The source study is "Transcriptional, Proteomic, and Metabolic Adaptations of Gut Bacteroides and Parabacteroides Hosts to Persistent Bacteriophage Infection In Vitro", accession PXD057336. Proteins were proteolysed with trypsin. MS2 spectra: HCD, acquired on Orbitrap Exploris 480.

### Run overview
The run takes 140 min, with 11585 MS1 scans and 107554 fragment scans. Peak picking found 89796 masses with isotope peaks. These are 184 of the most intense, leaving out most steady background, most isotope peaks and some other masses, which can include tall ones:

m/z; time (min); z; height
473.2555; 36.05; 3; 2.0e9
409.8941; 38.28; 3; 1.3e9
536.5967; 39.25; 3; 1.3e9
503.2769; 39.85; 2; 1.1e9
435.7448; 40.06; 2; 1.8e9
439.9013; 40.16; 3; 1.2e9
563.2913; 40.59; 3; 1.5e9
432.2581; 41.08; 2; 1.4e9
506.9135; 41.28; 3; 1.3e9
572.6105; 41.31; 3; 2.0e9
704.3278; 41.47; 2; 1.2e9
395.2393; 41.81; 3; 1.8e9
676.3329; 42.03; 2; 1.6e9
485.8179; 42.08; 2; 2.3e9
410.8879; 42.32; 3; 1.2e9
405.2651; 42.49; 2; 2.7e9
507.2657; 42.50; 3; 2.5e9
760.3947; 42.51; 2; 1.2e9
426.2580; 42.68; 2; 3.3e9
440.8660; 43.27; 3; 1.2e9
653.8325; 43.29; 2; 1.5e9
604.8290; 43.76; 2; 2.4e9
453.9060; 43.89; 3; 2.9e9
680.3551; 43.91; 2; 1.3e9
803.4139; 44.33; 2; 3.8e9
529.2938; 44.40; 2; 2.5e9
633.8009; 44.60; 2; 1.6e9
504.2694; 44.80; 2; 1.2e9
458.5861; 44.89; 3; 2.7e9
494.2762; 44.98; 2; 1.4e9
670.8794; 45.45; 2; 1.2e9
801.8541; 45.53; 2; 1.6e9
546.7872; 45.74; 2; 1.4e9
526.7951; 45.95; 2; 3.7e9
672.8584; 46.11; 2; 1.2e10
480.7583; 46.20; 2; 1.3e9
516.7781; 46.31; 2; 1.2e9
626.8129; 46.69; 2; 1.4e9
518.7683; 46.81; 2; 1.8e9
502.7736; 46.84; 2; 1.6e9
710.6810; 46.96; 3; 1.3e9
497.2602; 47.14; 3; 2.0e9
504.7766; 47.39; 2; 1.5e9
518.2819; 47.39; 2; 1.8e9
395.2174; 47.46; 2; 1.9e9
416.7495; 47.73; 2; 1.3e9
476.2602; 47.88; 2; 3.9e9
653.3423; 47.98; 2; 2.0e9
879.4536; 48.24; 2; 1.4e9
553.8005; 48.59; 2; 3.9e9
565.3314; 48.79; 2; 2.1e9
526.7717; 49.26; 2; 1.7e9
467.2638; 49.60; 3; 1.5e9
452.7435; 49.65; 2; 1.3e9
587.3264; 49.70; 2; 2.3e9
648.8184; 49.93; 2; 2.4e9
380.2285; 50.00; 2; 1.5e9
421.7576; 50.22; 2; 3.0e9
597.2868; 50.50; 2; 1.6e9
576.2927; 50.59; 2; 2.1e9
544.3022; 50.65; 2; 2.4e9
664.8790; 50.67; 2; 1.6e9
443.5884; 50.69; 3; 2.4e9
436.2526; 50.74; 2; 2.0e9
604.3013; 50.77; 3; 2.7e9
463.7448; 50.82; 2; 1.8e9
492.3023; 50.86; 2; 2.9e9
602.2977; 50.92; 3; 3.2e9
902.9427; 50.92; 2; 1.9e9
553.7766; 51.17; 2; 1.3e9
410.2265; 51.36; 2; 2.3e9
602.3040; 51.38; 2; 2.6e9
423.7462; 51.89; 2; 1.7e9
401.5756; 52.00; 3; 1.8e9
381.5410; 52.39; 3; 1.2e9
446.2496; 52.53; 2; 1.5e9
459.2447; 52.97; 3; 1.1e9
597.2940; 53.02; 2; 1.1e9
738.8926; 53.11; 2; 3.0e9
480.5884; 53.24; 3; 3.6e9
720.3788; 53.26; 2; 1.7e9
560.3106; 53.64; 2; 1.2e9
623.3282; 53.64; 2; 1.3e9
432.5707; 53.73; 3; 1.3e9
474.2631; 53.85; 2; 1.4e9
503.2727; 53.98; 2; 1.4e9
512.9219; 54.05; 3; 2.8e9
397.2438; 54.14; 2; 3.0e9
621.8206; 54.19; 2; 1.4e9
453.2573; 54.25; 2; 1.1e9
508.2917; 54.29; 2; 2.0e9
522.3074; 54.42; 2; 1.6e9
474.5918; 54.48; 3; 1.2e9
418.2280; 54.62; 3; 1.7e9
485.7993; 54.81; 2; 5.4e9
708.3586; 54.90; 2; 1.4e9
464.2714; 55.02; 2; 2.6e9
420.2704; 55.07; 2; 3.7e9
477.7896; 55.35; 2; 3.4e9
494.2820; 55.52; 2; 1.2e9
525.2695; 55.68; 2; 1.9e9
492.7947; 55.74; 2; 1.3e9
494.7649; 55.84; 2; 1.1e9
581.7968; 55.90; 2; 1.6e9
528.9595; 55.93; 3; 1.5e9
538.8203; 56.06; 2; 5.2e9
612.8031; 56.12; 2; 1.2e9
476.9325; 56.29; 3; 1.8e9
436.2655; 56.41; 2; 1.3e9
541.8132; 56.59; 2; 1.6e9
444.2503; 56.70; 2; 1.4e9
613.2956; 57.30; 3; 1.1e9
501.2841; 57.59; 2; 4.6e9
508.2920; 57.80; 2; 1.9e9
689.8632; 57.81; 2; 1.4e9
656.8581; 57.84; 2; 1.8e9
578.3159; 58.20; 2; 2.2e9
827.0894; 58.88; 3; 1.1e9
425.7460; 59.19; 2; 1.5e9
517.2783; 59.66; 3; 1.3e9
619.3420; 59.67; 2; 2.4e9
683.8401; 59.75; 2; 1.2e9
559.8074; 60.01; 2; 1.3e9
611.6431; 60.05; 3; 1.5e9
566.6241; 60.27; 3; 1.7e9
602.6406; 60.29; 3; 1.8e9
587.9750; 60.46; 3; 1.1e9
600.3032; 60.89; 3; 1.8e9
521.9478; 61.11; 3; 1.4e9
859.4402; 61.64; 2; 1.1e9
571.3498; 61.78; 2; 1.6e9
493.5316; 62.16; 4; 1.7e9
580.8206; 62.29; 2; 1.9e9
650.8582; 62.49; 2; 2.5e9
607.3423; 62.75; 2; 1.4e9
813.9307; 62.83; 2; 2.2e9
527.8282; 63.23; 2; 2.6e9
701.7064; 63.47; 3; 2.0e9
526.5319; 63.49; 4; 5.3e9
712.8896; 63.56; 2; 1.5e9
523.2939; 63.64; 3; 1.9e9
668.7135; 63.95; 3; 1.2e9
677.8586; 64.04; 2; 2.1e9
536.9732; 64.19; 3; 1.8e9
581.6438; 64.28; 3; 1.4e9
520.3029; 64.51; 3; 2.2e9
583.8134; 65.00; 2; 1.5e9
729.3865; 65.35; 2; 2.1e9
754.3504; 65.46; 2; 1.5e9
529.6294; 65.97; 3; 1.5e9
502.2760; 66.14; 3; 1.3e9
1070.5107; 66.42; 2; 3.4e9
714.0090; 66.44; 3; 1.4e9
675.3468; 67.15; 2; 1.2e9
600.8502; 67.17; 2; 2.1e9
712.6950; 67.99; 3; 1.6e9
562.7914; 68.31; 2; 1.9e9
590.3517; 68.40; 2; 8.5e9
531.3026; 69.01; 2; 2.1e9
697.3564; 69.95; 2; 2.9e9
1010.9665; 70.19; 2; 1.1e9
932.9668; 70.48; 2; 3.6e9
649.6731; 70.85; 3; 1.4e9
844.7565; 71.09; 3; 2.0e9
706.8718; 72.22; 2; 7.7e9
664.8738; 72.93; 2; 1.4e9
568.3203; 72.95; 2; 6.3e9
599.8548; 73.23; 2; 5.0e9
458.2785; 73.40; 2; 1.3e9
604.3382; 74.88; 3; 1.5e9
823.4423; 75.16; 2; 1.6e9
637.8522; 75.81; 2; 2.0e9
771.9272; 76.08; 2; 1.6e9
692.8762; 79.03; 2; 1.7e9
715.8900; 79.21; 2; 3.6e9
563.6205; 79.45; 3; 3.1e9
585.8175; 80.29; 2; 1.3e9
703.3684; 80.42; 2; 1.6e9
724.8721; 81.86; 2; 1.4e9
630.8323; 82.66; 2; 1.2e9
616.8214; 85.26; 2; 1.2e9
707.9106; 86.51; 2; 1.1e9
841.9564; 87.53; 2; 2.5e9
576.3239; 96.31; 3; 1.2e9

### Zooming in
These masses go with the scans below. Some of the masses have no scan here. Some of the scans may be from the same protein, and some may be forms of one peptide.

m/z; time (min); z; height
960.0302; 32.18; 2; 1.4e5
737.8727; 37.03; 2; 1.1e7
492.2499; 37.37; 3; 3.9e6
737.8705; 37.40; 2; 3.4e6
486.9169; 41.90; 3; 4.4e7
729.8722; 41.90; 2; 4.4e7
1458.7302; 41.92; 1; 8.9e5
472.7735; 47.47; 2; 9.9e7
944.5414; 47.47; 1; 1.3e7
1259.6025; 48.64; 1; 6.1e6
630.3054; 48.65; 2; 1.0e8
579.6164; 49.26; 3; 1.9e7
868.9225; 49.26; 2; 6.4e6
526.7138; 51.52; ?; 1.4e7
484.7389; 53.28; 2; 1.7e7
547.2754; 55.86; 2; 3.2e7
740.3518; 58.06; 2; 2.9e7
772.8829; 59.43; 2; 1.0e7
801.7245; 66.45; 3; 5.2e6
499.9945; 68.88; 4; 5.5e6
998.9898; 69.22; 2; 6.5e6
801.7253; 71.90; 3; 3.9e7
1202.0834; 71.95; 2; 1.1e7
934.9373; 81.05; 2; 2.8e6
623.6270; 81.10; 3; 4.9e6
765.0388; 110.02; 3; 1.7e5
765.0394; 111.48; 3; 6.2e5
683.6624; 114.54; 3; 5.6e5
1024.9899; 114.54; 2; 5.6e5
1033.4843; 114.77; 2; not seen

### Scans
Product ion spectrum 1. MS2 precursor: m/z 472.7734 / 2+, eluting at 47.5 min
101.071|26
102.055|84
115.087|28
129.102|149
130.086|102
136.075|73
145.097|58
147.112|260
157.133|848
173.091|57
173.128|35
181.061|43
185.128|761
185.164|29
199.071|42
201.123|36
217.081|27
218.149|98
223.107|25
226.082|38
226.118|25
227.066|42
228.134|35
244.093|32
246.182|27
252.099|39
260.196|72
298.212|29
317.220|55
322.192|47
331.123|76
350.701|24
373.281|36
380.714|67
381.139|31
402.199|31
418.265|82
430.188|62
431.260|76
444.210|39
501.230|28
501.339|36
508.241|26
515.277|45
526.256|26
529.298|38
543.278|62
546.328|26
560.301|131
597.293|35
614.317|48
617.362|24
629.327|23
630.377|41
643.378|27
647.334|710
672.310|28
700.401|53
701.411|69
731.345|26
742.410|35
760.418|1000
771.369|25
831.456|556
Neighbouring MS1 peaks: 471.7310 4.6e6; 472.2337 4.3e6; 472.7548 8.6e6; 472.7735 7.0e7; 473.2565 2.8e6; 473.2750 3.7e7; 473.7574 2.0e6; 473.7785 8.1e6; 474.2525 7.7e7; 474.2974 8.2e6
Candidate: LALSENVAK (0.99)
Ion assignments: 102.06 = immonium E, 129.10 = y(1)-H2O, 130.09 = y(1)-NH3, 147.11 = y(1), 157.13 = a(2), 185.13 = b(2), 199.07 = internal-SE-H2O, 201.12 = y(2)-NH3, 217.08 = internal-SE, 218.15 = y(2), 226.08 = internal-EN-H2O, 244.09 = internal-EN, 298.21 = b(3), 317.22 = y(3), 331.12 = internal-SEN, 380.71 = y(7)^2, 431.26 = y(4), 444.21 = internal-LSEN, 543.28 = y(5)-NH3, 560.30 = y(5), 629.33 = y(6)-H2O, 647.33 = y(6), 742.41 = y(7)-H2O, 760.42 = y(7), 831.46 = y(8)

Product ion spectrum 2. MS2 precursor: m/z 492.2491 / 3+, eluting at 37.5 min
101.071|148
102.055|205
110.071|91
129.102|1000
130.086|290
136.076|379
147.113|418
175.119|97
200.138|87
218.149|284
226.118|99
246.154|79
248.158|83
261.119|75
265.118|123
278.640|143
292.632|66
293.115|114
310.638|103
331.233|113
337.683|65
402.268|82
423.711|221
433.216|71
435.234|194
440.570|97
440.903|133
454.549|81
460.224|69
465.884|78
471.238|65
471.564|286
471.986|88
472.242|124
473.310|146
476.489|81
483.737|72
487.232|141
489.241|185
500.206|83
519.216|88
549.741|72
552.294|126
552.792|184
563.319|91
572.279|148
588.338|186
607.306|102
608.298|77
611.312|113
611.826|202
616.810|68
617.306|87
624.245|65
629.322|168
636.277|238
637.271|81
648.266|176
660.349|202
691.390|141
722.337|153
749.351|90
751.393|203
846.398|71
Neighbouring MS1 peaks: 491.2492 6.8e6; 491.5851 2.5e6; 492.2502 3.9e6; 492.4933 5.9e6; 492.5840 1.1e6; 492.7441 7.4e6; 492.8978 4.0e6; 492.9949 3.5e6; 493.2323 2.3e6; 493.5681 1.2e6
Candidate: AKAEAASPLM(ox)NEAR (0.90)
Ion assignments: 102.06 = immonium E, 175.12 = y(1), 200.14 = b(2), 246.15 = y(2), 423.71 = y(7)^2, 471.24 = y(4)-H2O, 489.24 = y(4), 572.28 = y(5)-CH4SO, 611.31 = b(7)-H2O, 629.32 = b(7), 636.28 = y(5), 749.35 = y(6), 846.40 = y(7)
Looks chimeric with: M(ox)EKNEPTQNKYDAALAK, 4+, precursor 492.49. Ions: 147.11 = y(1), 218.15 = y(2), 331.23 = y(3), 402.27 = y(4), 473.31 = y(5), 648.27 = b(5), 751.39 = y(7)

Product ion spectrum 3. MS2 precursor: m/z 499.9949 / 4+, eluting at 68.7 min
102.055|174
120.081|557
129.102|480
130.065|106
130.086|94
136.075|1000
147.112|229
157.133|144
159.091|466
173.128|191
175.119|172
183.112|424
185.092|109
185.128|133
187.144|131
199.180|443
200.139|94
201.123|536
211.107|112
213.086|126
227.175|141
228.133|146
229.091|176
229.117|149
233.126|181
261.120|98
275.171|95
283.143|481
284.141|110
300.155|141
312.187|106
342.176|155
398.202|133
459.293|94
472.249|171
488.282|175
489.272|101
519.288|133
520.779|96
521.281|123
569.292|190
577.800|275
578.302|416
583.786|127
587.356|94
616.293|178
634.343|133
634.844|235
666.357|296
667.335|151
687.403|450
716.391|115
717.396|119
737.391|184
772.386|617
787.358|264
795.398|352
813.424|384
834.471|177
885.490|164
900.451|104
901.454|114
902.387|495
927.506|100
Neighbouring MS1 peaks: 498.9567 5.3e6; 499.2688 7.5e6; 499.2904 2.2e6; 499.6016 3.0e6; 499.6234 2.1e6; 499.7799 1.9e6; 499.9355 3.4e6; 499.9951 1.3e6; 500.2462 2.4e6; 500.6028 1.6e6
Candidate: KEDGSVWADLTPEGLDHK (0.60)
Ion assignments: 102.06 = immonium E, 129.10 = y(1)-H2O, 130.09 = y(1)-NH3, 147.11 = y(1), 159.09 = immonium W, 398.20 = y(7)^2, 616.29 = b(6), 795.40 = y(7)

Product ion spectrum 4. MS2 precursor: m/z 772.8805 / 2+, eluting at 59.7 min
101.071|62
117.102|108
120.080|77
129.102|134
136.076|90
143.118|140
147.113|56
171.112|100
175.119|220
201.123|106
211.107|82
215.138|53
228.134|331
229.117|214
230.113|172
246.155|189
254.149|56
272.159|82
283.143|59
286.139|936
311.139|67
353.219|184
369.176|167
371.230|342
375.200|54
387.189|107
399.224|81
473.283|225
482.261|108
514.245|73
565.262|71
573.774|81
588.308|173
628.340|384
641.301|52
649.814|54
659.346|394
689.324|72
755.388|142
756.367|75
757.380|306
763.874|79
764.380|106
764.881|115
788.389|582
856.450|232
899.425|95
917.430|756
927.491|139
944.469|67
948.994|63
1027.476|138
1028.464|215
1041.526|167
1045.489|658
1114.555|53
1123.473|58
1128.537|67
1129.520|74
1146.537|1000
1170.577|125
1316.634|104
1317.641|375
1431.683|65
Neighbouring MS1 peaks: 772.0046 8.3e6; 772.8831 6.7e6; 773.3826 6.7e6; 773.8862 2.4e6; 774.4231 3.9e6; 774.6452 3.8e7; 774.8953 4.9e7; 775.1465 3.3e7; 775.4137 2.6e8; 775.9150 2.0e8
Candidate: LDGLTQEEADNIAR (0.99)
Ion assignments: 101.07 = immonium Q, 143.12 = internal-GL-CO, 171.11 = internal-GL, 175.12 = y(1), 201.12 = a(2), 211.11 = b(2)-H2O, 215.14 = internal-LT, 229.12 = b(2), 230.11 = internal-TQ, 246.16 = y(2), 254.15 = internal-GLT-H2O, 272.16 = internal-GLT, 286.14 = b(3), 371.23 = a(4), 387.19 = internal-DGLT, 399.22 = b(4), 473.28 = y(4), 482.26 = b(5)-H2O, 514.25 = y(9)-H2O^2, 565.26 = y(10)-NH3^2, 573.77 = y(10)^2, 588.31 = y(5), 649.81 = y(12)-H2O^2, 659.35 = y(6), 763.87 = p-H2O^2, 764.38 = p-H2O^2 iso1, 764.88 = p-H2O^2 iso2, 788.39 = y(7), 899.43 = y(8)-H2O, 917.43 = y(8), 1027.48 = y(9)-H2O, 1028.46 = y(9)-NH3, 1045.49 = y(9), 1128.54 = y(10)-H2O, 1129.52 = y(10)-NH3, 1146.54 = y(10), 1316.63 = y(12)
Looks chimeric with: VQFENAVEPEQVR, 2+, precursor 772.89. Ions: 228.13 = b(2), 375.20 = b(3), 628.34 = y(5), 689.32 = b(6), 757.38 = y(6), 856.45 = y(7), 927.49 = y(8), 1041.53 = y(9), 1170.58 = y(10), 1317.64 = y(11)

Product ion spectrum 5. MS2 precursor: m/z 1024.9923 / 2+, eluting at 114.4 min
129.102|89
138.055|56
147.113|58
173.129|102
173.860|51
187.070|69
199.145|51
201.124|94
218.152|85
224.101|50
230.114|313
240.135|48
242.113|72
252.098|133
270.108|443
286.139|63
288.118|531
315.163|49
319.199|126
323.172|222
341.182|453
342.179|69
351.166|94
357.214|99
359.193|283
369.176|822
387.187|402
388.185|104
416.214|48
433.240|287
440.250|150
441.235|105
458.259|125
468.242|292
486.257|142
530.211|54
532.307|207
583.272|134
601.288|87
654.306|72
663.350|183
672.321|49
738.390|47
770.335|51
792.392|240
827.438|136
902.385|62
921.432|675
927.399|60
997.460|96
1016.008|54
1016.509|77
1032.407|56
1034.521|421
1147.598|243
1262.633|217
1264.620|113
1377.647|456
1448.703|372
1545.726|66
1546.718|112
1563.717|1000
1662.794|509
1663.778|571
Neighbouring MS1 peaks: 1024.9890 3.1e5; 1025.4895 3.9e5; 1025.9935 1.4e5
Candidate: EGTVVDADDLIEEMVNTAK (0.99)
Ion assignments: 129.10 = y(1)-H2O, 147.11 = y(1), 187.07 = b(2), 199.15 = internal-VV, 201.12 = y(2)-NH3, 218.15 = y(2), 270.11 = b(3)-H2O, 286.14 = internal-VDA, 288.12 = b(3), 319.20 = y(3), 357.21 = internal-GTVV, 359.19 = a(4), 369.18 = b(4)-H2O, 387.19 = b(4), 416.21 = y(4)-NH3, 433.24 = y(4), 458.26 = a(5), 468.24 = b(5)-H2O, 486.26 = b(5), 532.31 = y(5), 583.27 = b(6)-H2O, 601.29 = b(6), 654.31 = b(7)-H2O, 663.35 = y(6), 672.32 = b(7), 792.39 = y(7), 902.39 = b(9), 921.43 = y(8), 997.46 = b(10)-H2O, 1016.51 = y(9)-H2O, 1034.52 = y(9), 1147.60 = y(10), 1262.63 = y(11), 1377.65 = y(12), 1448.70 = y(13), 1545.73 = y(14)-H2O, 1546.72 = y(14)-NH3, 1563.72 = y(14), 1662.79 = y(15)

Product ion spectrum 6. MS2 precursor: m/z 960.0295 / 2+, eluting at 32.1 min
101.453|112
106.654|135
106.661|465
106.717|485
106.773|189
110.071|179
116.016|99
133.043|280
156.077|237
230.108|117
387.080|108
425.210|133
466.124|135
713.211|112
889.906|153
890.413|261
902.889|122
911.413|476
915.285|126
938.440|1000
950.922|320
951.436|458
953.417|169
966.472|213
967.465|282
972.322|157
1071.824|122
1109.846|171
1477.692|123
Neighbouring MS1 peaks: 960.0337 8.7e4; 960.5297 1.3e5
Candidate: not identified

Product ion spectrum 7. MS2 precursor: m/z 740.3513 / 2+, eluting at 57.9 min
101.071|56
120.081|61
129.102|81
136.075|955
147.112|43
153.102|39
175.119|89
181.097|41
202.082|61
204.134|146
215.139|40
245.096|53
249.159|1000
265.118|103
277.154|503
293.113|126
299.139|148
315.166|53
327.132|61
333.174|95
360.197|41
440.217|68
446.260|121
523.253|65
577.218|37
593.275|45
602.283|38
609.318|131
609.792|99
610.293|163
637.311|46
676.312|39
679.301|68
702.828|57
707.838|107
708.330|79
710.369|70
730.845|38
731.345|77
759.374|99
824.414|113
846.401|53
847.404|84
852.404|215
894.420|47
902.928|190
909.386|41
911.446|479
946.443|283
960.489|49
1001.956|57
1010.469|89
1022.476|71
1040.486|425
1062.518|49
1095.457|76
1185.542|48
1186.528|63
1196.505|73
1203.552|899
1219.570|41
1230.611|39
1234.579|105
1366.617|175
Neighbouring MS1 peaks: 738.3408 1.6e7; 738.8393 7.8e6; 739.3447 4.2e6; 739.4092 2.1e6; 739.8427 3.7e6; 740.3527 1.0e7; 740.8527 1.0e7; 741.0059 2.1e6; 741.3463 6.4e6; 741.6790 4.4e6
Candidate: IYYESNTYLEGK (0.99)
Ion assignments: 129.10 = y(1)-H2O, 136.08 = immonium Y, 147.11 = y(1), 202.08 = internal-SN, 204.13 = y(2), 249.16 = a(2), 265.12 = internal-TY, 277.15 = b(2), 293.11 = internal-YE, 299.14 = internal-YY-CO, 315.17 = y(3)-H2O, 327.13 = internal-YY, 333.17 = y(3), 440.22 = b(3), 446.26 = y(4), 593.28 = y(10)-H2O^2, 602.28 = y(10)^2, 609.32 = y(5), 710.37 = y(6), 731.35 = p-H2O^2, 824.41 = y(7), 894.42 = y(8)-NH3, 911.45 = y(8), 1022.48 = y(9)-H2O, 1040.49 = y(9), 1185.54 = y(10)-H2O, 1186.53 = y(10)-NH3, 1203.55 = y(10), 1366.62 = y(11)

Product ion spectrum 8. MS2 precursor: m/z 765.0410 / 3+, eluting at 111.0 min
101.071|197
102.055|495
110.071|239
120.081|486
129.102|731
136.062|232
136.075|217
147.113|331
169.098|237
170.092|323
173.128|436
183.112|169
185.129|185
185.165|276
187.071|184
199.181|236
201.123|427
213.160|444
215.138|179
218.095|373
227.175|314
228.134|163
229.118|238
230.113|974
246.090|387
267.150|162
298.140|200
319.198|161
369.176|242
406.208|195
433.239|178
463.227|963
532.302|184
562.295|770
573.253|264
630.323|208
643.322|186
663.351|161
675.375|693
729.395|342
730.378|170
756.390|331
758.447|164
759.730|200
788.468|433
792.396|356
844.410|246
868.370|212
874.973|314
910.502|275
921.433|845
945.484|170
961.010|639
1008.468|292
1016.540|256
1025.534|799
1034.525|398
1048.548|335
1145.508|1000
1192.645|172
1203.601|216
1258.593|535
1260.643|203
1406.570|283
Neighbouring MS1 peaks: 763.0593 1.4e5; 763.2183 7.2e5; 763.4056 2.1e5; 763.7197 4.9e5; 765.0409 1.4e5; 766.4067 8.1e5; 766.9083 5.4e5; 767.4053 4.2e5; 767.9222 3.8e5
Candidate: SREGTVVDADDLIEEMVNTAK selected as M+1 (0.99)
Ion assignments: 102.06 = immonium E, 129.10 = y(1)-H2O, 147.11 = y(1), 201.12 = y(2)-NH3, 319.20 = y(3), 433.24 = y(4), 532.30 = y(5), 573.25 = b(11)^2, 630.32 = b(6), 663.35 = y(6), 729.40 = b(7), 792.40 = y(7), 844.41 = b(8), 921.43 = y(8), 1034.53 = y(9), 1145.51 = b(11), 1258.59 = b(12)

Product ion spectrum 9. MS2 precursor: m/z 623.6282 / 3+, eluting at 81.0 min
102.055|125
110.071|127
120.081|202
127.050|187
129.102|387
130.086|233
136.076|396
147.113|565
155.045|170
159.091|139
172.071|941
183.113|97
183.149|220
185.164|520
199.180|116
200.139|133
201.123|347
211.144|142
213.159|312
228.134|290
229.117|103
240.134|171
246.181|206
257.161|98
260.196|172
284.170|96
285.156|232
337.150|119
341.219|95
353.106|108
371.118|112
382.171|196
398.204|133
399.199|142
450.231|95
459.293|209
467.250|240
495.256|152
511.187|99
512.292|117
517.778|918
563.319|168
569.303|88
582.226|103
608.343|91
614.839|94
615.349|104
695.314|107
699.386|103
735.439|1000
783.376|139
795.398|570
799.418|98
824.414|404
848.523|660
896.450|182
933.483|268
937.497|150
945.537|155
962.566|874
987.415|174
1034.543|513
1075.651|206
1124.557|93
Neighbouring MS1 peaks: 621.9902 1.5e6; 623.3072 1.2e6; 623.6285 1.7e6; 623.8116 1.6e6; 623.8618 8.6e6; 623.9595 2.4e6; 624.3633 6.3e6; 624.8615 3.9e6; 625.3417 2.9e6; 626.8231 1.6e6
Candidate: EDGSVWADLTPEGLDHK (0.99)
Ion assignments: 102.06 = a(1), 110.07 = immonium H, 129.10 = y(1)-H2O, 130.09 = y(1)-NH3, 147.11 = y(1), 159.09 = immonium W, 284.17 = y(2), 285.16 = y(5)^2, 371.12 = b(4)-H2O, 382.17 = y(3)-NH3, 398.20 = y(7)^2, 399.20 = y(3), 495.26 = y(4)-NH3, 569.30 = y(5), 795.40 = y(7), 896.45 = y(8), 1124.56 = y(10)
Looks chimeric with: GNLNLLYNVVK, 2+, precursor 623.86. Ions: 172.07 = b(2), 246.18 = y(2), 459.29 = y(4), 735.44 = y(6), 848.52 = y(7), 962.57 = y(8), 1075.65 = y(9)

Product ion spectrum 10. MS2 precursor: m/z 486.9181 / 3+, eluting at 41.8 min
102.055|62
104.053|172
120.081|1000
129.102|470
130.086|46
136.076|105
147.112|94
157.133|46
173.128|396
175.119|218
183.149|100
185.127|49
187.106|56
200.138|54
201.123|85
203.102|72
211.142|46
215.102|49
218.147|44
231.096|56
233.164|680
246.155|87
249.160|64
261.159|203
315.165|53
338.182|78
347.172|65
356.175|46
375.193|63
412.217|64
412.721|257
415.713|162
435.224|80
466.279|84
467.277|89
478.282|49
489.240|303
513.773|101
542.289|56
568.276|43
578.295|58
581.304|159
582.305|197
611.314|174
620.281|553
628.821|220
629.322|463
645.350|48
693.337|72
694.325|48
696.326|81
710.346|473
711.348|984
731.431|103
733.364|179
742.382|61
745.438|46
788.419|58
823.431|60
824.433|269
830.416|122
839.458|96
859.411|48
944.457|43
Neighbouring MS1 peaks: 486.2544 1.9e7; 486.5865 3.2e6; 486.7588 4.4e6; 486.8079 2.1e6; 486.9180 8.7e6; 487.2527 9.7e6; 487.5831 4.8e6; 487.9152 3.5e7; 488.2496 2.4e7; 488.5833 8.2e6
Against scan 2, the neutral mass is about 15.99 Da lighter. Recurring here: that scan's b(2), b(7), y(1), y(2) and y(4). Moved by the same mass, divided by the ion's charge: that scan's y(5) to 620.28, y(6) to 733.36, y(7) to 830.42, y(7)^2 to 415.71.
Candidate: AKAEAASPLMNEAR (0.99)
Ion assignments: 102.06 = immonium E, 104.05 = immonium M, 175.12 = y(1), 200.14 = b(2), 246.16 = y(2), 315.17 = b(7)^2, 375.19 = y(3), 415.71 = y(7)^2, 489.24 = y(4), 542.29 = b(6), 611.31 = b(7)-H2O, 620.28 = y(5), 629.32 = b(7), 733.36 = y(6), 830.42 = y(7), 839.46 = b(9)

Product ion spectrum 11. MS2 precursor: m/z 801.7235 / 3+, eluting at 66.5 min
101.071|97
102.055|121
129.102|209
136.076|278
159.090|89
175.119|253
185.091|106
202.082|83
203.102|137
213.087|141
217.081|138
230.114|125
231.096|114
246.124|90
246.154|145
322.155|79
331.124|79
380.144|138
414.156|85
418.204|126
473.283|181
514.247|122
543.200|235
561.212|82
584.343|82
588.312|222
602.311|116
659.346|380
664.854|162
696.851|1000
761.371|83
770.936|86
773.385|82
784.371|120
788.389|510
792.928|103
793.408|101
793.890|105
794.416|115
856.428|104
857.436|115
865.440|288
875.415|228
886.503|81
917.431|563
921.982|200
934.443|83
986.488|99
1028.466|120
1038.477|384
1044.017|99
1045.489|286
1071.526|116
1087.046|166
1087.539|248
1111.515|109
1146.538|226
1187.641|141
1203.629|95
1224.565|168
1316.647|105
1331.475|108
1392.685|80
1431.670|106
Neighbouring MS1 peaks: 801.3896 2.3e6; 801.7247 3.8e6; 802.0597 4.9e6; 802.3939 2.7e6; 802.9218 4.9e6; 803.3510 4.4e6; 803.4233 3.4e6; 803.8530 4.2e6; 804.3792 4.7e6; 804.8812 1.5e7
Relative to scan 4, the neutral mass is about 858.40 Da heavier. Recurring here: scan 4's y(4), y(5), y(6), y(7), y(8), y(9), y(10) and y(12).
Candidate: ETSNELGKLDGLTQEEADNIAR (0.99)
Ion assignments: 101.07 = immonium Q, 102.06 = a(1), 175.12 = y(1), 202.08 = internal-SN, 203.10 = a(2), 213.09 = b(2)-H2O, 230.11 = internal-TQ, 231.10 = b(2), 246.15 = y(2), 331.12 = internal-SNE, 473.28 = y(4), 514.25 = y(9)-H2O^2, 543.20 = b(5)-H2O, 561.21 = b(5), 588.31 = y(5), 659.35 = y(6), 788.39 = y(7), 856.43 = y(16)-H2O^2, 865.44 = y(16)^2, 917.43 = y(8), 921.98 = y(17)^2, 1028.47 = y(9)-NH3, 1045.49 = y(9), 1087.05 = y(20)^2, 1087.54 = y(20)^2 iso1, 1146.54 = y(10), 1316.65 = y(12), 1431.67 = y(13)

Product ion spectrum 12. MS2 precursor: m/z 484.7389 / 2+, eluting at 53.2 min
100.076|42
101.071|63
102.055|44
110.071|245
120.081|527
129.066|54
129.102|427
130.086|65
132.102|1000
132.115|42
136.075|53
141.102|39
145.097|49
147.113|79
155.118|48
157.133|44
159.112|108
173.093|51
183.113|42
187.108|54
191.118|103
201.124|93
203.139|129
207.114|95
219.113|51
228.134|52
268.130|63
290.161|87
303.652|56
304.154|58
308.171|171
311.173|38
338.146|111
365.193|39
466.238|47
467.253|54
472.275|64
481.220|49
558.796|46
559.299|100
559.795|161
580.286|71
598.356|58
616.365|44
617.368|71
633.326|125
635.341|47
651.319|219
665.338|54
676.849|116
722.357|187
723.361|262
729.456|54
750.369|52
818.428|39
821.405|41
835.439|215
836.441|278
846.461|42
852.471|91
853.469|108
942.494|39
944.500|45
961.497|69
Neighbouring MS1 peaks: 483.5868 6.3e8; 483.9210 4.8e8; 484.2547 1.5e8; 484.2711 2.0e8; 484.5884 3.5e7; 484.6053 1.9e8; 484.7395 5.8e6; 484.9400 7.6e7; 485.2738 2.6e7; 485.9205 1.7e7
Candidate: FADYPIDK (0.99)
Ion assignments: 120.08 = immonium F, 129.10 = y(1)-H2O, 130.09 = y(1)-NH3, 136.08 = immonium Y, 147.11 = y(1), 191.12 = a(2), 219.11 = b(2), 472.28 = y(4), 635.34 = y(5), 750.37 = y(6), 821.41 = y(7)
Looks chimeric with: AVHGTNAALKEVGAL, 3+, precursor 484.27. Ions: 132.10 = y(1), 203.14 = y(2), 308.17 = b(3), 365.19 = b(4), 466.24 = b(5), 580.29 = b(6), 616.37 = y(6), 651.32 = b(7), 722.36 = b(8), 729.46 = y(7), 835.44 = b(9)

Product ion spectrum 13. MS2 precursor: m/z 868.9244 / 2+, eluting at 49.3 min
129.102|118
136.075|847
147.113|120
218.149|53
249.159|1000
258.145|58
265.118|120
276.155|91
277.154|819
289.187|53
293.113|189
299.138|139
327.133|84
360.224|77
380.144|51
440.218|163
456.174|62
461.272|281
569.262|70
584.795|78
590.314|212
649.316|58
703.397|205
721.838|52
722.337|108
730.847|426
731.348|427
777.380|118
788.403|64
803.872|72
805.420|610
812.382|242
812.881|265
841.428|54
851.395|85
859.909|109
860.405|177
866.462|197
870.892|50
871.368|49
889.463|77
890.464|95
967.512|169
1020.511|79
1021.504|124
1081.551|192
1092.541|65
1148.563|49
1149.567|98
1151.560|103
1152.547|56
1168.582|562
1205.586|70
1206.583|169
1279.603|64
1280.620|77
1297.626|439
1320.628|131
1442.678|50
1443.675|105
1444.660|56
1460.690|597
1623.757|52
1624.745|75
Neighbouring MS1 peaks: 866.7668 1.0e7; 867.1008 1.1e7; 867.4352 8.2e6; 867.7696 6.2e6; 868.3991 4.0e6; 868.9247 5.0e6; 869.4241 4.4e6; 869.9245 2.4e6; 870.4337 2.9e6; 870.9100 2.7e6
Relative to scan 7, the neutral mass is about 257.15 Da heavier. The peaks in common include that scan's b(2), b(3) and y(1). Shifted by that mass: that scan's y(2) to 461.27 (y(4) here), y(3) to 590.31 (y(5) here), y(4) to 703.40 (y(6) here), y(5) to 866.46 (y(7) here), y(6) to 967.51 (y(8) here).
Candidate: IYYESNTYLEGKEK (0.99)
Ion assignments: 129.10 = y(1)-H2O, 136.08 = immonium Y, 147.11 = y(1), 249.16 = a(2), 258.15 = y(2)-H2O, 265.12 = internal-TY, 276.16 = y(2), 277.15 = b(2), 293.11 = internal-YE, 299.14 = internal-YY-CO, 327.13 = internal-YY, 380.14 = internal-YES, 440.22 = b(3), 456.17 = internal-YYE, 461.27 = y(4), 569.26 = b(4), 584.80 = y(10)^2, 590.31 = y(5), 649.32 = y(11)^2, 703.40 = y(6), 721.84 = y(12)-H2O^2, 722.34 = b(12)-H2O^2, 730.85 = y(12)^2, 731.35 = b(12)^2, 803.87 = y(13)-NH3^2, 812.38 = y(13)^2, 812.88 = y(13)^2 iso1, 859.91 = p-H2O^2, 860.41 = p-NH3^2, 866.46 = y(7), 967.51 = y(8), 1081.55 = y(9), 1151.56 = y(10)-NH3, 1168.58 = y(10), 1297.63 = y(11), 1442.68 = y(12)-H2O, 1443.68 = b(12)-H2O, 1444.66 = b(12)-NH3, 1460.69 = y(12), 1623.76 = y(13)
Looks chimeric with: GSSGGANGGAMTDAEIAAAK, 2+, precursor 868.40. Ions: 218.15 = y(2), 289.19 = y(3), 360.22 = y(4), 889.46 = y(9), 1148.56 = y(12), 1205.59 = y(13)

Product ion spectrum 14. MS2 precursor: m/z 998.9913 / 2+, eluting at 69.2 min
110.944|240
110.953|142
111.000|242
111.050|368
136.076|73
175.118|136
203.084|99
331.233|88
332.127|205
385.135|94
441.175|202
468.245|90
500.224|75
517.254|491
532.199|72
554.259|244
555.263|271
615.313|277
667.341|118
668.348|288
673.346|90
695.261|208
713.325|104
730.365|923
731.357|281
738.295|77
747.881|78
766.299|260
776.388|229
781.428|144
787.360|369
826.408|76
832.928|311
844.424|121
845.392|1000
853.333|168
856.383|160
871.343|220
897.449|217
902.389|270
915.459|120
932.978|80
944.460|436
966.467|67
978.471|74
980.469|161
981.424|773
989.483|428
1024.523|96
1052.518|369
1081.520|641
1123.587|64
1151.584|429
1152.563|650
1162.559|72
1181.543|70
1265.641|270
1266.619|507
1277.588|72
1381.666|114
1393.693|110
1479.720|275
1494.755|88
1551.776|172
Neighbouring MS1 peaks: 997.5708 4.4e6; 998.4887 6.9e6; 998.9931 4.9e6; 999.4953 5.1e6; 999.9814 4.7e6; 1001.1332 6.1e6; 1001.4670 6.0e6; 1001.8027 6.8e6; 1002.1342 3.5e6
Candidate: MAELGTQLAHVDGGVPNMR selected as M+1 (0.90)
Ion assignments: 175.12 = y(1), 203.08 = b(2), 332.13 = b(3), 500.22 = y(4)-NH3, 517.25 = y(4), 673.35 = y(6), 713.33 = b(7)-H2O, 730.37 = y(7), 731.36 = b(15)-H2O^2, 747.88 = y(14)^2, 776.39 = y(15)^2, 826.41 = b(8)-H2O, 832.93 = y(16)^2, 844.42 = b(8), 845.39 = y(8), 897.45 = y(17)^2, 915.46 = b(9), 932.98 = y(18)^2, 944.46 = y(9), 989.48 = p-H2O^2, 1024.52 = a(10), 1052.52 = b(10), 1081.52 = y(10), 1123.59 = a(11), 1151.58 = b(11), 1152.56 = y(11), 1265.64 = y(12), 1266.62 = b(12), 1393.69 = y(13), 1479.72 = b(15), 1494.76 = y(14), 1551.78 = y(15)

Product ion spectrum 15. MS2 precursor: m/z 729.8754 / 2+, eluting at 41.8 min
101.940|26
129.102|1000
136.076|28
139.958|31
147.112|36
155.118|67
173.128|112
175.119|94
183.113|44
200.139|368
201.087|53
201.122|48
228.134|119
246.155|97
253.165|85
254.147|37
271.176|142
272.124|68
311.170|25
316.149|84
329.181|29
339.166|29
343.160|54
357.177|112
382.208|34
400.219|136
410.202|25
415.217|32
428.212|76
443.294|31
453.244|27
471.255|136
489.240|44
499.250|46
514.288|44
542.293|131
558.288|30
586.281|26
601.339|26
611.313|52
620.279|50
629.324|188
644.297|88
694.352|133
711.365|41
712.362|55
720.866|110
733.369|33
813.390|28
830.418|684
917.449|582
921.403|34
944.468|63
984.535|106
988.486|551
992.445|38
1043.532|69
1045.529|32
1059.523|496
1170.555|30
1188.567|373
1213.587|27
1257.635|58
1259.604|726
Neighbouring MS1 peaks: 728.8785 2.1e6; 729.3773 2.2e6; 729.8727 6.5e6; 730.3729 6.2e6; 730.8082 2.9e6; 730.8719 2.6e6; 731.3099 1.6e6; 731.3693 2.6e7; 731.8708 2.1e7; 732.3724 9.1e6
Same neutral mass as scan 10, at another charge and at about the same time. Recurring here: that scan's b(6), b(7), y(1), y(2), y(4), y(5), y(6) and y(7).
Candidate: AKAEAASPLMNEAR (0.99)
Ion assignments: 175.12 = y(1), 183.11 = b(2)-NH3, 200.14 = b(2), 201.09 = internal-AE, 246.16 = y(2), 253.17 = b(3)-H2O, 254.15 = b(3)-NH3, 271.18 = b(3), 272.12 = internal-AEA, 311.17 = internal-KAE-H2O, 329.18 = internal-KAE, 343.16 = internal-AEAA, 382.21 = b(4)-H2O, 400.22 = b(4), 453.24 = b(5)-H2O, 471.26 = b(5), 489.24 = y(4), 542.29 = b(6), 611.31 = b(7)-H2O, 620.28 = y(5), 629.32 = b(7), 694.35 = y(13)^2, 720.87 = p-H2O^2, 733.37 = y(6), 813.39 = y(7)-NH3, 830.42 = y(7), 917.45 = y(8), 988.49 = y(9), 1059.52 = y(10), 1170.56 = y(11)-H2O, 1188.57 = y(11), 1213.59 = b(12), 1259.60 = y(12)

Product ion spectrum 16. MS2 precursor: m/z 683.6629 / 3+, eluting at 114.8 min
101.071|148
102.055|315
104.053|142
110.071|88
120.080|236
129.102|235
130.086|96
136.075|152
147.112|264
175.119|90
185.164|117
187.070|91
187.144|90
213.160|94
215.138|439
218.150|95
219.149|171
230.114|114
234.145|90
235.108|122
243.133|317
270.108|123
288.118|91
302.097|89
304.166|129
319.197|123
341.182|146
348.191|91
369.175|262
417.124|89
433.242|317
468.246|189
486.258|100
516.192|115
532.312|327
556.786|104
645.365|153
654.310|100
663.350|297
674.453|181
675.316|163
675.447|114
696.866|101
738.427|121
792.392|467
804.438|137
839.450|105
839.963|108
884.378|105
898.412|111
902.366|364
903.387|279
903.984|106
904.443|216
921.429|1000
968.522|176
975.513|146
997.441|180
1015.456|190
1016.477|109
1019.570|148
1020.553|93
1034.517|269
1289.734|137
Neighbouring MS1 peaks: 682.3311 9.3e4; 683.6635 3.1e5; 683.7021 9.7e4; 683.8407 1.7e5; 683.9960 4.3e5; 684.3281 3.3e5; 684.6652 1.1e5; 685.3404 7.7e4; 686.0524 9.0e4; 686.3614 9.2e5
The same neutral mass as scan 5, in a different charge state and at about the same time. Recurring here: scan 5's y(2), y(3), y(4), y(5), y(6), y(7), y(8) and y(9).
Candidate: EGTVVDADDLIEEMVNTAK (0.99)
Ion assignments: 102.06 = a(1), 104.05 = immonium M, 129.10 = y(1)-H2O, 130.09 = y(1)-NH3, 147.11 = y(1), 187.07 = b(2), 215.14 = internal-IE-CO, 218.15 = y(2), 243.13 = internal-IE, 270.11 = b(3)-H2O, 288.12 = b(3), 302.10 = internal-DAD, 319.20 = y(3), 369.18 = b(4)-H2O, 417.12 = internal-DADD, 433.24 = y(4), 468.25 = b(5)-H2O, 486.26 = b(5), 532.31 = y(5), 654.31 = b(7)-H2O, 663.35 = y(6), 792.39 = y(7), 902.37 = b(9), 921.43 = y(8), 997.44 = b(10)-H2O, 1015.46 = b(10), 1034.52 = y(9)

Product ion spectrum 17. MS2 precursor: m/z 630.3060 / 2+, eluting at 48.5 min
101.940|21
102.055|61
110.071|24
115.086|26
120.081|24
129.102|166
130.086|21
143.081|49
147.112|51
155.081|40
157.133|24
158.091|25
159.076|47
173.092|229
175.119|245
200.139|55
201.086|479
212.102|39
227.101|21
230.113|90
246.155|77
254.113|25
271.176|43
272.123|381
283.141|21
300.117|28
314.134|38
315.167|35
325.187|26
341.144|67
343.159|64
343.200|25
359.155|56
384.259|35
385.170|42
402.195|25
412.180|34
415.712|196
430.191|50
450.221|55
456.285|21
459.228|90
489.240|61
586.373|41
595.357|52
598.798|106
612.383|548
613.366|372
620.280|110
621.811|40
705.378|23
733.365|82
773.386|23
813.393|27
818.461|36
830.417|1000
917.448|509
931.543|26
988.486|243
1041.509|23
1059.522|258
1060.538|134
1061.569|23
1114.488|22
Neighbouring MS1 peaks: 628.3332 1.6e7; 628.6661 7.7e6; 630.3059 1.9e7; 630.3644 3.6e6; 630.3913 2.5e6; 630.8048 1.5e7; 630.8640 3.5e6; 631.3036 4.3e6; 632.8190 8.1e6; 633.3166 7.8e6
Relative to scan 10, the neutral mass is about 199.14 Da lighter. Recurring here: scan 10's y(1), y(2), y(4), y(5), y(6), y(7) and y(7)^2. Moved by the same mass: scan 10's b(6) to 343.16 (b(4) here), b(7) to 430.19 (b(5) here).
Candidate: AEAASPLMNEAR (0.99)
Ion assignments: 102.06 = immonium E, 115.09 = internal-AA-CO, 143.08 = internal-AA, 158.09 = y(1)-NH3, 159.08 = internal-AS, 173.09 = a(2), 175.12 = y(1), 201.09 = b(2), 212.10 = internal-AAS-H2O, 230.11 = internal-AAS, 246.16 = y(2), 254.11 = b(3)-H2O, 272.12 = b(3), 315.17 = a(4), 343.16 = b(4), 359.16 = internal-EAAS, 402.20 = a(5), 412.18 = b(5)-H2O, 415.71 = y(7)^2, 430.19 = b(5), 450.22 = y(8)-H2O^2, 459.23 = y(8)^2, 489.24 = y(4), 620.28 = y(5), 733.37 = y(6), 813.39 = y(7)-NH3, 830.42 = y(7), 917.45 = y(8), 988.49 = y(9), 1041.51 = y(10)-H2O, 1059.52 = y(10)

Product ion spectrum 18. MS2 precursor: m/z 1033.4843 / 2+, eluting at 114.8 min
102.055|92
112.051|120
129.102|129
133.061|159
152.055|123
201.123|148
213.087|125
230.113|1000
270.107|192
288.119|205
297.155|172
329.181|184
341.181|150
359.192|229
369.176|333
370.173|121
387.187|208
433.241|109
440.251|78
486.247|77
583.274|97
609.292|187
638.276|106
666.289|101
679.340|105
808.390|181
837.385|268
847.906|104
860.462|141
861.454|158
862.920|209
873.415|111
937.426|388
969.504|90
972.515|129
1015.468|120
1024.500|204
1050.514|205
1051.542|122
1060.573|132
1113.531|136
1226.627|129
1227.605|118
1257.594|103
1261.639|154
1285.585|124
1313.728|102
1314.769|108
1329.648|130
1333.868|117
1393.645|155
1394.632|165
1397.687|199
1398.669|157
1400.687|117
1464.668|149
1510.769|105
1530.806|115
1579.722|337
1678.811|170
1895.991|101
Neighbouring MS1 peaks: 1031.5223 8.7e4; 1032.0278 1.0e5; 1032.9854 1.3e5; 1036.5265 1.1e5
Candidate: EGTVVDADDLIEEM(ox)VNTAK selected as M+1 (0.99)
Ion assignments: 102.06 = a(1), 129.10 = y(1)-H2O, 201.12 = y(2)-NH3, 270.11 = b(3)-H2O, 288.12 = b(3), 359.19 = a(4), 369.18 = b(4)-H2O, 387.19 = b(4), 433.24 = y(4), 486.25 = b(5), 583.27 = b(6)-H2O, 679.34 = y(6), 808.39 = y(7), 937.43 = y(8), 1015.47 = b(10), 1050.51 = y(9), 1257.59 = b(12), 1329.65 = y(12)-CH4SO, 1393.65 = y(12), 1400.69 = y(13)-CH4SO, 1464.67 = y(13), 1579.72 = y(14), 1678.81 = y(15)

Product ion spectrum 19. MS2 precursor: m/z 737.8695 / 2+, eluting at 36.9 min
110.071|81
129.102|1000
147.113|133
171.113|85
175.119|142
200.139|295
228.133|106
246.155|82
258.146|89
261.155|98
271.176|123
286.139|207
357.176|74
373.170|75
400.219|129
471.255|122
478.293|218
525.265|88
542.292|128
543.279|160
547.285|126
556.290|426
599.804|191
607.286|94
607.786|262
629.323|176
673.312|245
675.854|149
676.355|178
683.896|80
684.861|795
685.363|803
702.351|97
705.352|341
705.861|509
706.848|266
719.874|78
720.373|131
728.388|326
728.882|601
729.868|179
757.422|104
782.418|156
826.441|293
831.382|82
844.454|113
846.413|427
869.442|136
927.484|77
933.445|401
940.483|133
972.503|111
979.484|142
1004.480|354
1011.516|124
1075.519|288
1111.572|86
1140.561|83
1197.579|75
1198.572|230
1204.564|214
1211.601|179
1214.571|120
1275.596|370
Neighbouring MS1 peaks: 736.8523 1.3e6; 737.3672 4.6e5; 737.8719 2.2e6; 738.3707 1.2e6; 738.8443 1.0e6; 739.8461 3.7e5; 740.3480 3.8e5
The same neutral mass as scan 2, at another charge. Recurring here: that scan's b(2), b(7), y(1), y(2) and y(7).
Candidate: AKAEAASPLM(ox)NEAR (0.99)
Ion assignments: 175.12 = y(1), 200.14 = b(2), 246.16 = y(2), 271.18 = b(3), 400.22 = b(4), 471.26 = b(5), 525.27 = b(6)-NH3, 542.29 = b(6), 629.32 = b(7), 685.36 = y(6)-CH4SO, 702.35 = y(13)^2, 782.42 = y(7)-CH4SO, 846.41 = y(7), 869.44 = y(8)-CH4SO, 933.45 = y(8), 940.48 = y(9)-CH4SO, 1004.48 = y(9), 1011.52 = y(10)-CH4SO, 1075.52 = y(10), 1140.56 = y(11)-CH4SO, 1204.56 = y(11), 1211.60 = y(12)-CH4SO, 1275.60 = y(12)

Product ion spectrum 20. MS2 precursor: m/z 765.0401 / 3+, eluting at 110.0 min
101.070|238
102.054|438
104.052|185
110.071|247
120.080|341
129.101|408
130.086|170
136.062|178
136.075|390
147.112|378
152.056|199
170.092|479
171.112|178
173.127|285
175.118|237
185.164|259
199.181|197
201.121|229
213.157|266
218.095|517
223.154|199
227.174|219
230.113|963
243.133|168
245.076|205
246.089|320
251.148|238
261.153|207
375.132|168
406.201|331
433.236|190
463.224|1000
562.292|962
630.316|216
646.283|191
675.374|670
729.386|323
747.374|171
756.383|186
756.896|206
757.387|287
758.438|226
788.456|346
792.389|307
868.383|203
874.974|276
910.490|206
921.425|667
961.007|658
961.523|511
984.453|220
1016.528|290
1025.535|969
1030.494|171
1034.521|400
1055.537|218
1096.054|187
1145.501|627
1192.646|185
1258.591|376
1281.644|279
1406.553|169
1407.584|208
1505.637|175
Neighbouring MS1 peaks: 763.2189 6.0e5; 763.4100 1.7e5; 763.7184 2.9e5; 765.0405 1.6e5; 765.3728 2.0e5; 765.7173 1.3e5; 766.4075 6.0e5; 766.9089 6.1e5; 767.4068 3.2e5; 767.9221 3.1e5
Candidate: SREGTVVDADDLIEEMVNTAK selected as M+1 (0.90)
Ion assignments: 102.05 = immonium E, 104.05 = immonium M, 129.10 = y(1)-H2O, 130.09 = y(1)-NH3, 147.11 = y(1), 201.12 = y(2)-NH3, 433.24 = y(4), 630.32 = b(6), 729.39 = b(7), 792.39 = y(7), 921.43 = y(8), 1016.53 = y(9)-H2O, 1030.49 = b(10), 1034.52 = y(9), 1145.50 = b(11), 1258.59 = b(12)

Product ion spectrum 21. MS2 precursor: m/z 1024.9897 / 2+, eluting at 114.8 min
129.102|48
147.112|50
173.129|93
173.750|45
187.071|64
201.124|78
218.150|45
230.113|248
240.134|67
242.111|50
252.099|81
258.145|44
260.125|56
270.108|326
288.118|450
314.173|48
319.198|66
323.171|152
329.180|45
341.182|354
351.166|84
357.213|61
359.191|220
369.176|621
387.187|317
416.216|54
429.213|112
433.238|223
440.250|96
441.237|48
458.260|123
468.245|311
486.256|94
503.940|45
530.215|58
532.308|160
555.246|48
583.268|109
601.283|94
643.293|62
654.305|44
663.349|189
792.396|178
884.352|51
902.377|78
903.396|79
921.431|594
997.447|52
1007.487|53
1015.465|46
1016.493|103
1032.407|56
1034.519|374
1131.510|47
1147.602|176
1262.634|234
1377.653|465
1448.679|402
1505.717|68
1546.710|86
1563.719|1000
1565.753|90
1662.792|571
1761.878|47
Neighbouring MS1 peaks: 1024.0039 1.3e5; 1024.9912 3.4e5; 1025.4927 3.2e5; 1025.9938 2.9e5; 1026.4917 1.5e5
The same neutral mass as scan 16, in a different charge state and at about the same time. Shared peaks include that scan's y(2), y(3), y(4), y(5), y(6), y(7), y(8) and y(9).
Candidate: EGTVVDADDLIEEMVNTAK (0.99)
Ion assignments: 129.10 = y(1)-H2O, 147.11 = y(1), 187.07 = b(2), 201.12 = y(2)-NH3, 218.15 = y(2), 240.13 = internal-GTV-H2O, 258.15 = internal-GTV, 260.13 = a(3), 270.11 = b(3)-H2O, 288.12 = b(3), 314.17 = internal-VVD, 319.20 = y(3), 357.21 = internal-GTVV, 359.19 = a(4), 369.18 = b(4)-H2O, 387.19 = b(4), 416.22 = y(4)-NH3, 433.24 = y(4), 458.26 = a(5), 468.25 = b(5)-H2O, 486.26 = b(5), 532.31 = y(5), 583.27 = b(6)-H2O, 601.28 = b(6), 654.31 = b(7)-H2O, 663.35 = y(6), 792.40 = y(7), 884.35 = b(9)-H2O, 902.38 = b(9), 921.43 = y(8), 997.45 = b(10)-H2O, 1015.47 = b(10), 1034.52 = y(9), 1147.60 = y(10), 1262.63 = y(11), 1377.65 = y(12), 1448.68 = y(13), 1546.71 = y(14)-NH3, 1563.72 = y(14), 1662.79 = y(15), 1761.88 = y(16)

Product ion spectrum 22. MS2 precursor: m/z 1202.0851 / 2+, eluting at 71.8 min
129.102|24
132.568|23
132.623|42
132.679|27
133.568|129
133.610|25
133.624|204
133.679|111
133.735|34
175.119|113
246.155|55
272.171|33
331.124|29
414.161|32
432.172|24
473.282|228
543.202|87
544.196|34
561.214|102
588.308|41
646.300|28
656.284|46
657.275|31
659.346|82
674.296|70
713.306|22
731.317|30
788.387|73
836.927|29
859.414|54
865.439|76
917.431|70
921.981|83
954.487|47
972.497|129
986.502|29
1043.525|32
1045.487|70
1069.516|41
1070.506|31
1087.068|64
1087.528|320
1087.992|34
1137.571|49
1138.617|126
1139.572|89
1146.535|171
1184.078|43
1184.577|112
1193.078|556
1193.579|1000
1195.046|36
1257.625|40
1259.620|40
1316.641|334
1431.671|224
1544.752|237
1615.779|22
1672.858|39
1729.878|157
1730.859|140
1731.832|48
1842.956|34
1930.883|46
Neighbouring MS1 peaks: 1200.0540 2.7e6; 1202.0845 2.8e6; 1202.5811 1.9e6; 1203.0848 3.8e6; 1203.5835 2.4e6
Same neutral mass as scan 11, in a different charge state, but 5 min later. Shared peaks include that scan's y(7), y(8), y(9), y(10), y(12), y(13), y(16)^2 and y(17)^2.
Candidate: ETSNELGKLDGLTQEEADNIAR (0.99)
Ion assignments: 175.12 = y(1), 246.16 = y(2), 331.12 = internal-SNE, 414.16 = b(4)-H2O, 432.17 = b(4), 473.28 = y(4), 543.20 = b(5)-H2O, 561.21 = b(5), 588.31 = y(5), 646.30 = a(6), 656.28 = b(6)-H2O, 657.28 = b(6)-NH3, 659.35 = y(6), 674.30 = b(6), 713.31 = b(7)-H2O, 731.32 = b(7), 788.39 = y(7), 836.93 = y(15)^2, 859.41 = b(8), 865.44 = y(16)^2, 917.43 = y(8), 921.98 = y(17)^2, 954.49 = b(9)-H2O, 972.50 = b(9), 986.50 = y(18)^2, 1043.53 = y(19)^2, 1045.49 = y(9), 1069.52 = b(10)-H2O, 1070.51 = b(10)-NH3, 1087.53 = b(10), 1137.57 = y(21)^2, 1146.54 = y(10), 1193.08 = p-H2O^2, 1193.58 = p-NH3^2, 1257.63 = b(12), 1259.62 = y(11), 1316.64 = y(12), 1431.67 = y(13), 1544.75 = y(14), 1615.78 = b(15), 1672.86 = y(15), 1729.88 = y(16), 1842.96 = y(17), 1930.88 = b(18)

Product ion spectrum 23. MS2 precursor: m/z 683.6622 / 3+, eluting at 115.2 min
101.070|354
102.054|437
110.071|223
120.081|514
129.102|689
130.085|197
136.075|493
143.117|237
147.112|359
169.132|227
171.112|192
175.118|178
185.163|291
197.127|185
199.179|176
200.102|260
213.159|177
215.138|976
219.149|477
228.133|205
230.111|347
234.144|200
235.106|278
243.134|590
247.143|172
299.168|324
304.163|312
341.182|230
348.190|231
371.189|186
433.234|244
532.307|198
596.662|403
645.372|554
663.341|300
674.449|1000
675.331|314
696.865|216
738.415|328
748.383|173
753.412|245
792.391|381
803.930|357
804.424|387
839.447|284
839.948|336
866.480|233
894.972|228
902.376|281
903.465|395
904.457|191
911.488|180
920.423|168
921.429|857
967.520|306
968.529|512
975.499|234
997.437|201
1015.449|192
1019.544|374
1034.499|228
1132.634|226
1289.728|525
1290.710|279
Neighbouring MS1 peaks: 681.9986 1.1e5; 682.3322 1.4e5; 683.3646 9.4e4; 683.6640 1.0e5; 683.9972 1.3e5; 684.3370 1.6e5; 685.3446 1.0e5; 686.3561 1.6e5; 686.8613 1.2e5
Same neutral mass as scan 21, in a different charge state and at about the same time. Shared peaks include that scan's b(10), y(1), y(4), y(5), y(6), y(7), y(8) and y(9).
Candidate: EGTVVDADDLIEEMVNTAK (0.90)
Ion assignments: 102.05 = a(1), 129.10 = y(1)-H2O, 130.09 = y(1)-NH3, 147.11 = y(1), 433.23 = y(4), 532.31 = y(5), 663.34 = y(6), 792.39 = y(7), 902.38 = b(9), 921.43 = y(8), 997.44 = b(10)-H2O, 1015.45 = b(10), 1034.50 = y(9)

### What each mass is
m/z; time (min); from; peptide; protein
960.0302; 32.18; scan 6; unknown; -
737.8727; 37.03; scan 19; AKAEAASPLM(ox)NEAR; argS
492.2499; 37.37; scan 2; AKAEAASPLM(ox)NEAR; argS
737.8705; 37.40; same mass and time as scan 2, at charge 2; AKAEAASPLM(ox)NEAR; argS
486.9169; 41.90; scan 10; AKAEAASPLMNEAR; argS
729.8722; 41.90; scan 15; AKAEAASPLMNEAR; argS
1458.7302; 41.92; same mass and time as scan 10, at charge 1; AKAEAASPLMNEAR; argS
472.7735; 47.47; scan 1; LALSENVAK; argS
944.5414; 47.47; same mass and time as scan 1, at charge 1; LALSENVAK; argS
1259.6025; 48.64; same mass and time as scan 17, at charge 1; AEAASPLMNEAR; argS
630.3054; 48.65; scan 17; AEAASPLMNEAR; argS
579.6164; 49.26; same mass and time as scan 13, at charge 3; IYYESNTYLEGKEK; argS
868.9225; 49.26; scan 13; IYYESNTYLEGKEK; argS
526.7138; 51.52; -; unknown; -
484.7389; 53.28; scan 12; FADYPIDK; argS
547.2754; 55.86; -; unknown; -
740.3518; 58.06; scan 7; IYYESNTYLEGK; argS
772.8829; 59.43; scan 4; LDGLTQEEADNIAR; argS
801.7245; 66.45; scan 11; ETSNELGKLDGLTQEEADNIAR; argS
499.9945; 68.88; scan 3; KEDGSVWADLTPEGLDHK (uncertain); argS, if the peptide is right
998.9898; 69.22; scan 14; MAELGTQLAHVDGGVPNMR selected as M+1; pgi
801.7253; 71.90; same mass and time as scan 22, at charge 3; ETSNELGKLDGLTQEEADNIAR; argS
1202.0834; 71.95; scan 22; ETSNELGKLDGLTQEEADNIAR; argS
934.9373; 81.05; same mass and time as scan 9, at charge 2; EDGSVWADLTPEGLDHK; argS
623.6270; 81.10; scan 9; EDGSVWADLTPEGLDHK; argS
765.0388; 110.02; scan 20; SREGTVVDADDLIEEMVNTAK selected as M+1; argS
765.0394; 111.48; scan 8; SREGTVVDADDLIEEMVNTAK selected as M+1; argS
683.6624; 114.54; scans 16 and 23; EGTVVDADDLIEEMVNTAK; argS
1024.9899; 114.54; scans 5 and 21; EGTVVDADDLIEEMVNTAK; argS
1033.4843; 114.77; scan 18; EGTVVDADDLIEEM(ox)VNTAK selected as M+1; argS

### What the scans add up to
- Scans 1, 2, 4, 5, 7, 8, 9, 10, 11, 12, 13, 15, 16, 17, 18, 19, 20, 21, 22 and 23: 11 peptides of Arginine--tRNA ligase (argS, A0A3E4L2C0, Bacteroides intestinalis). These scans cover residues 230-243, 285-298, 312-328, 351-358, 406-448 and 580-588 of its 605 residues. Scan 3 may belong here too.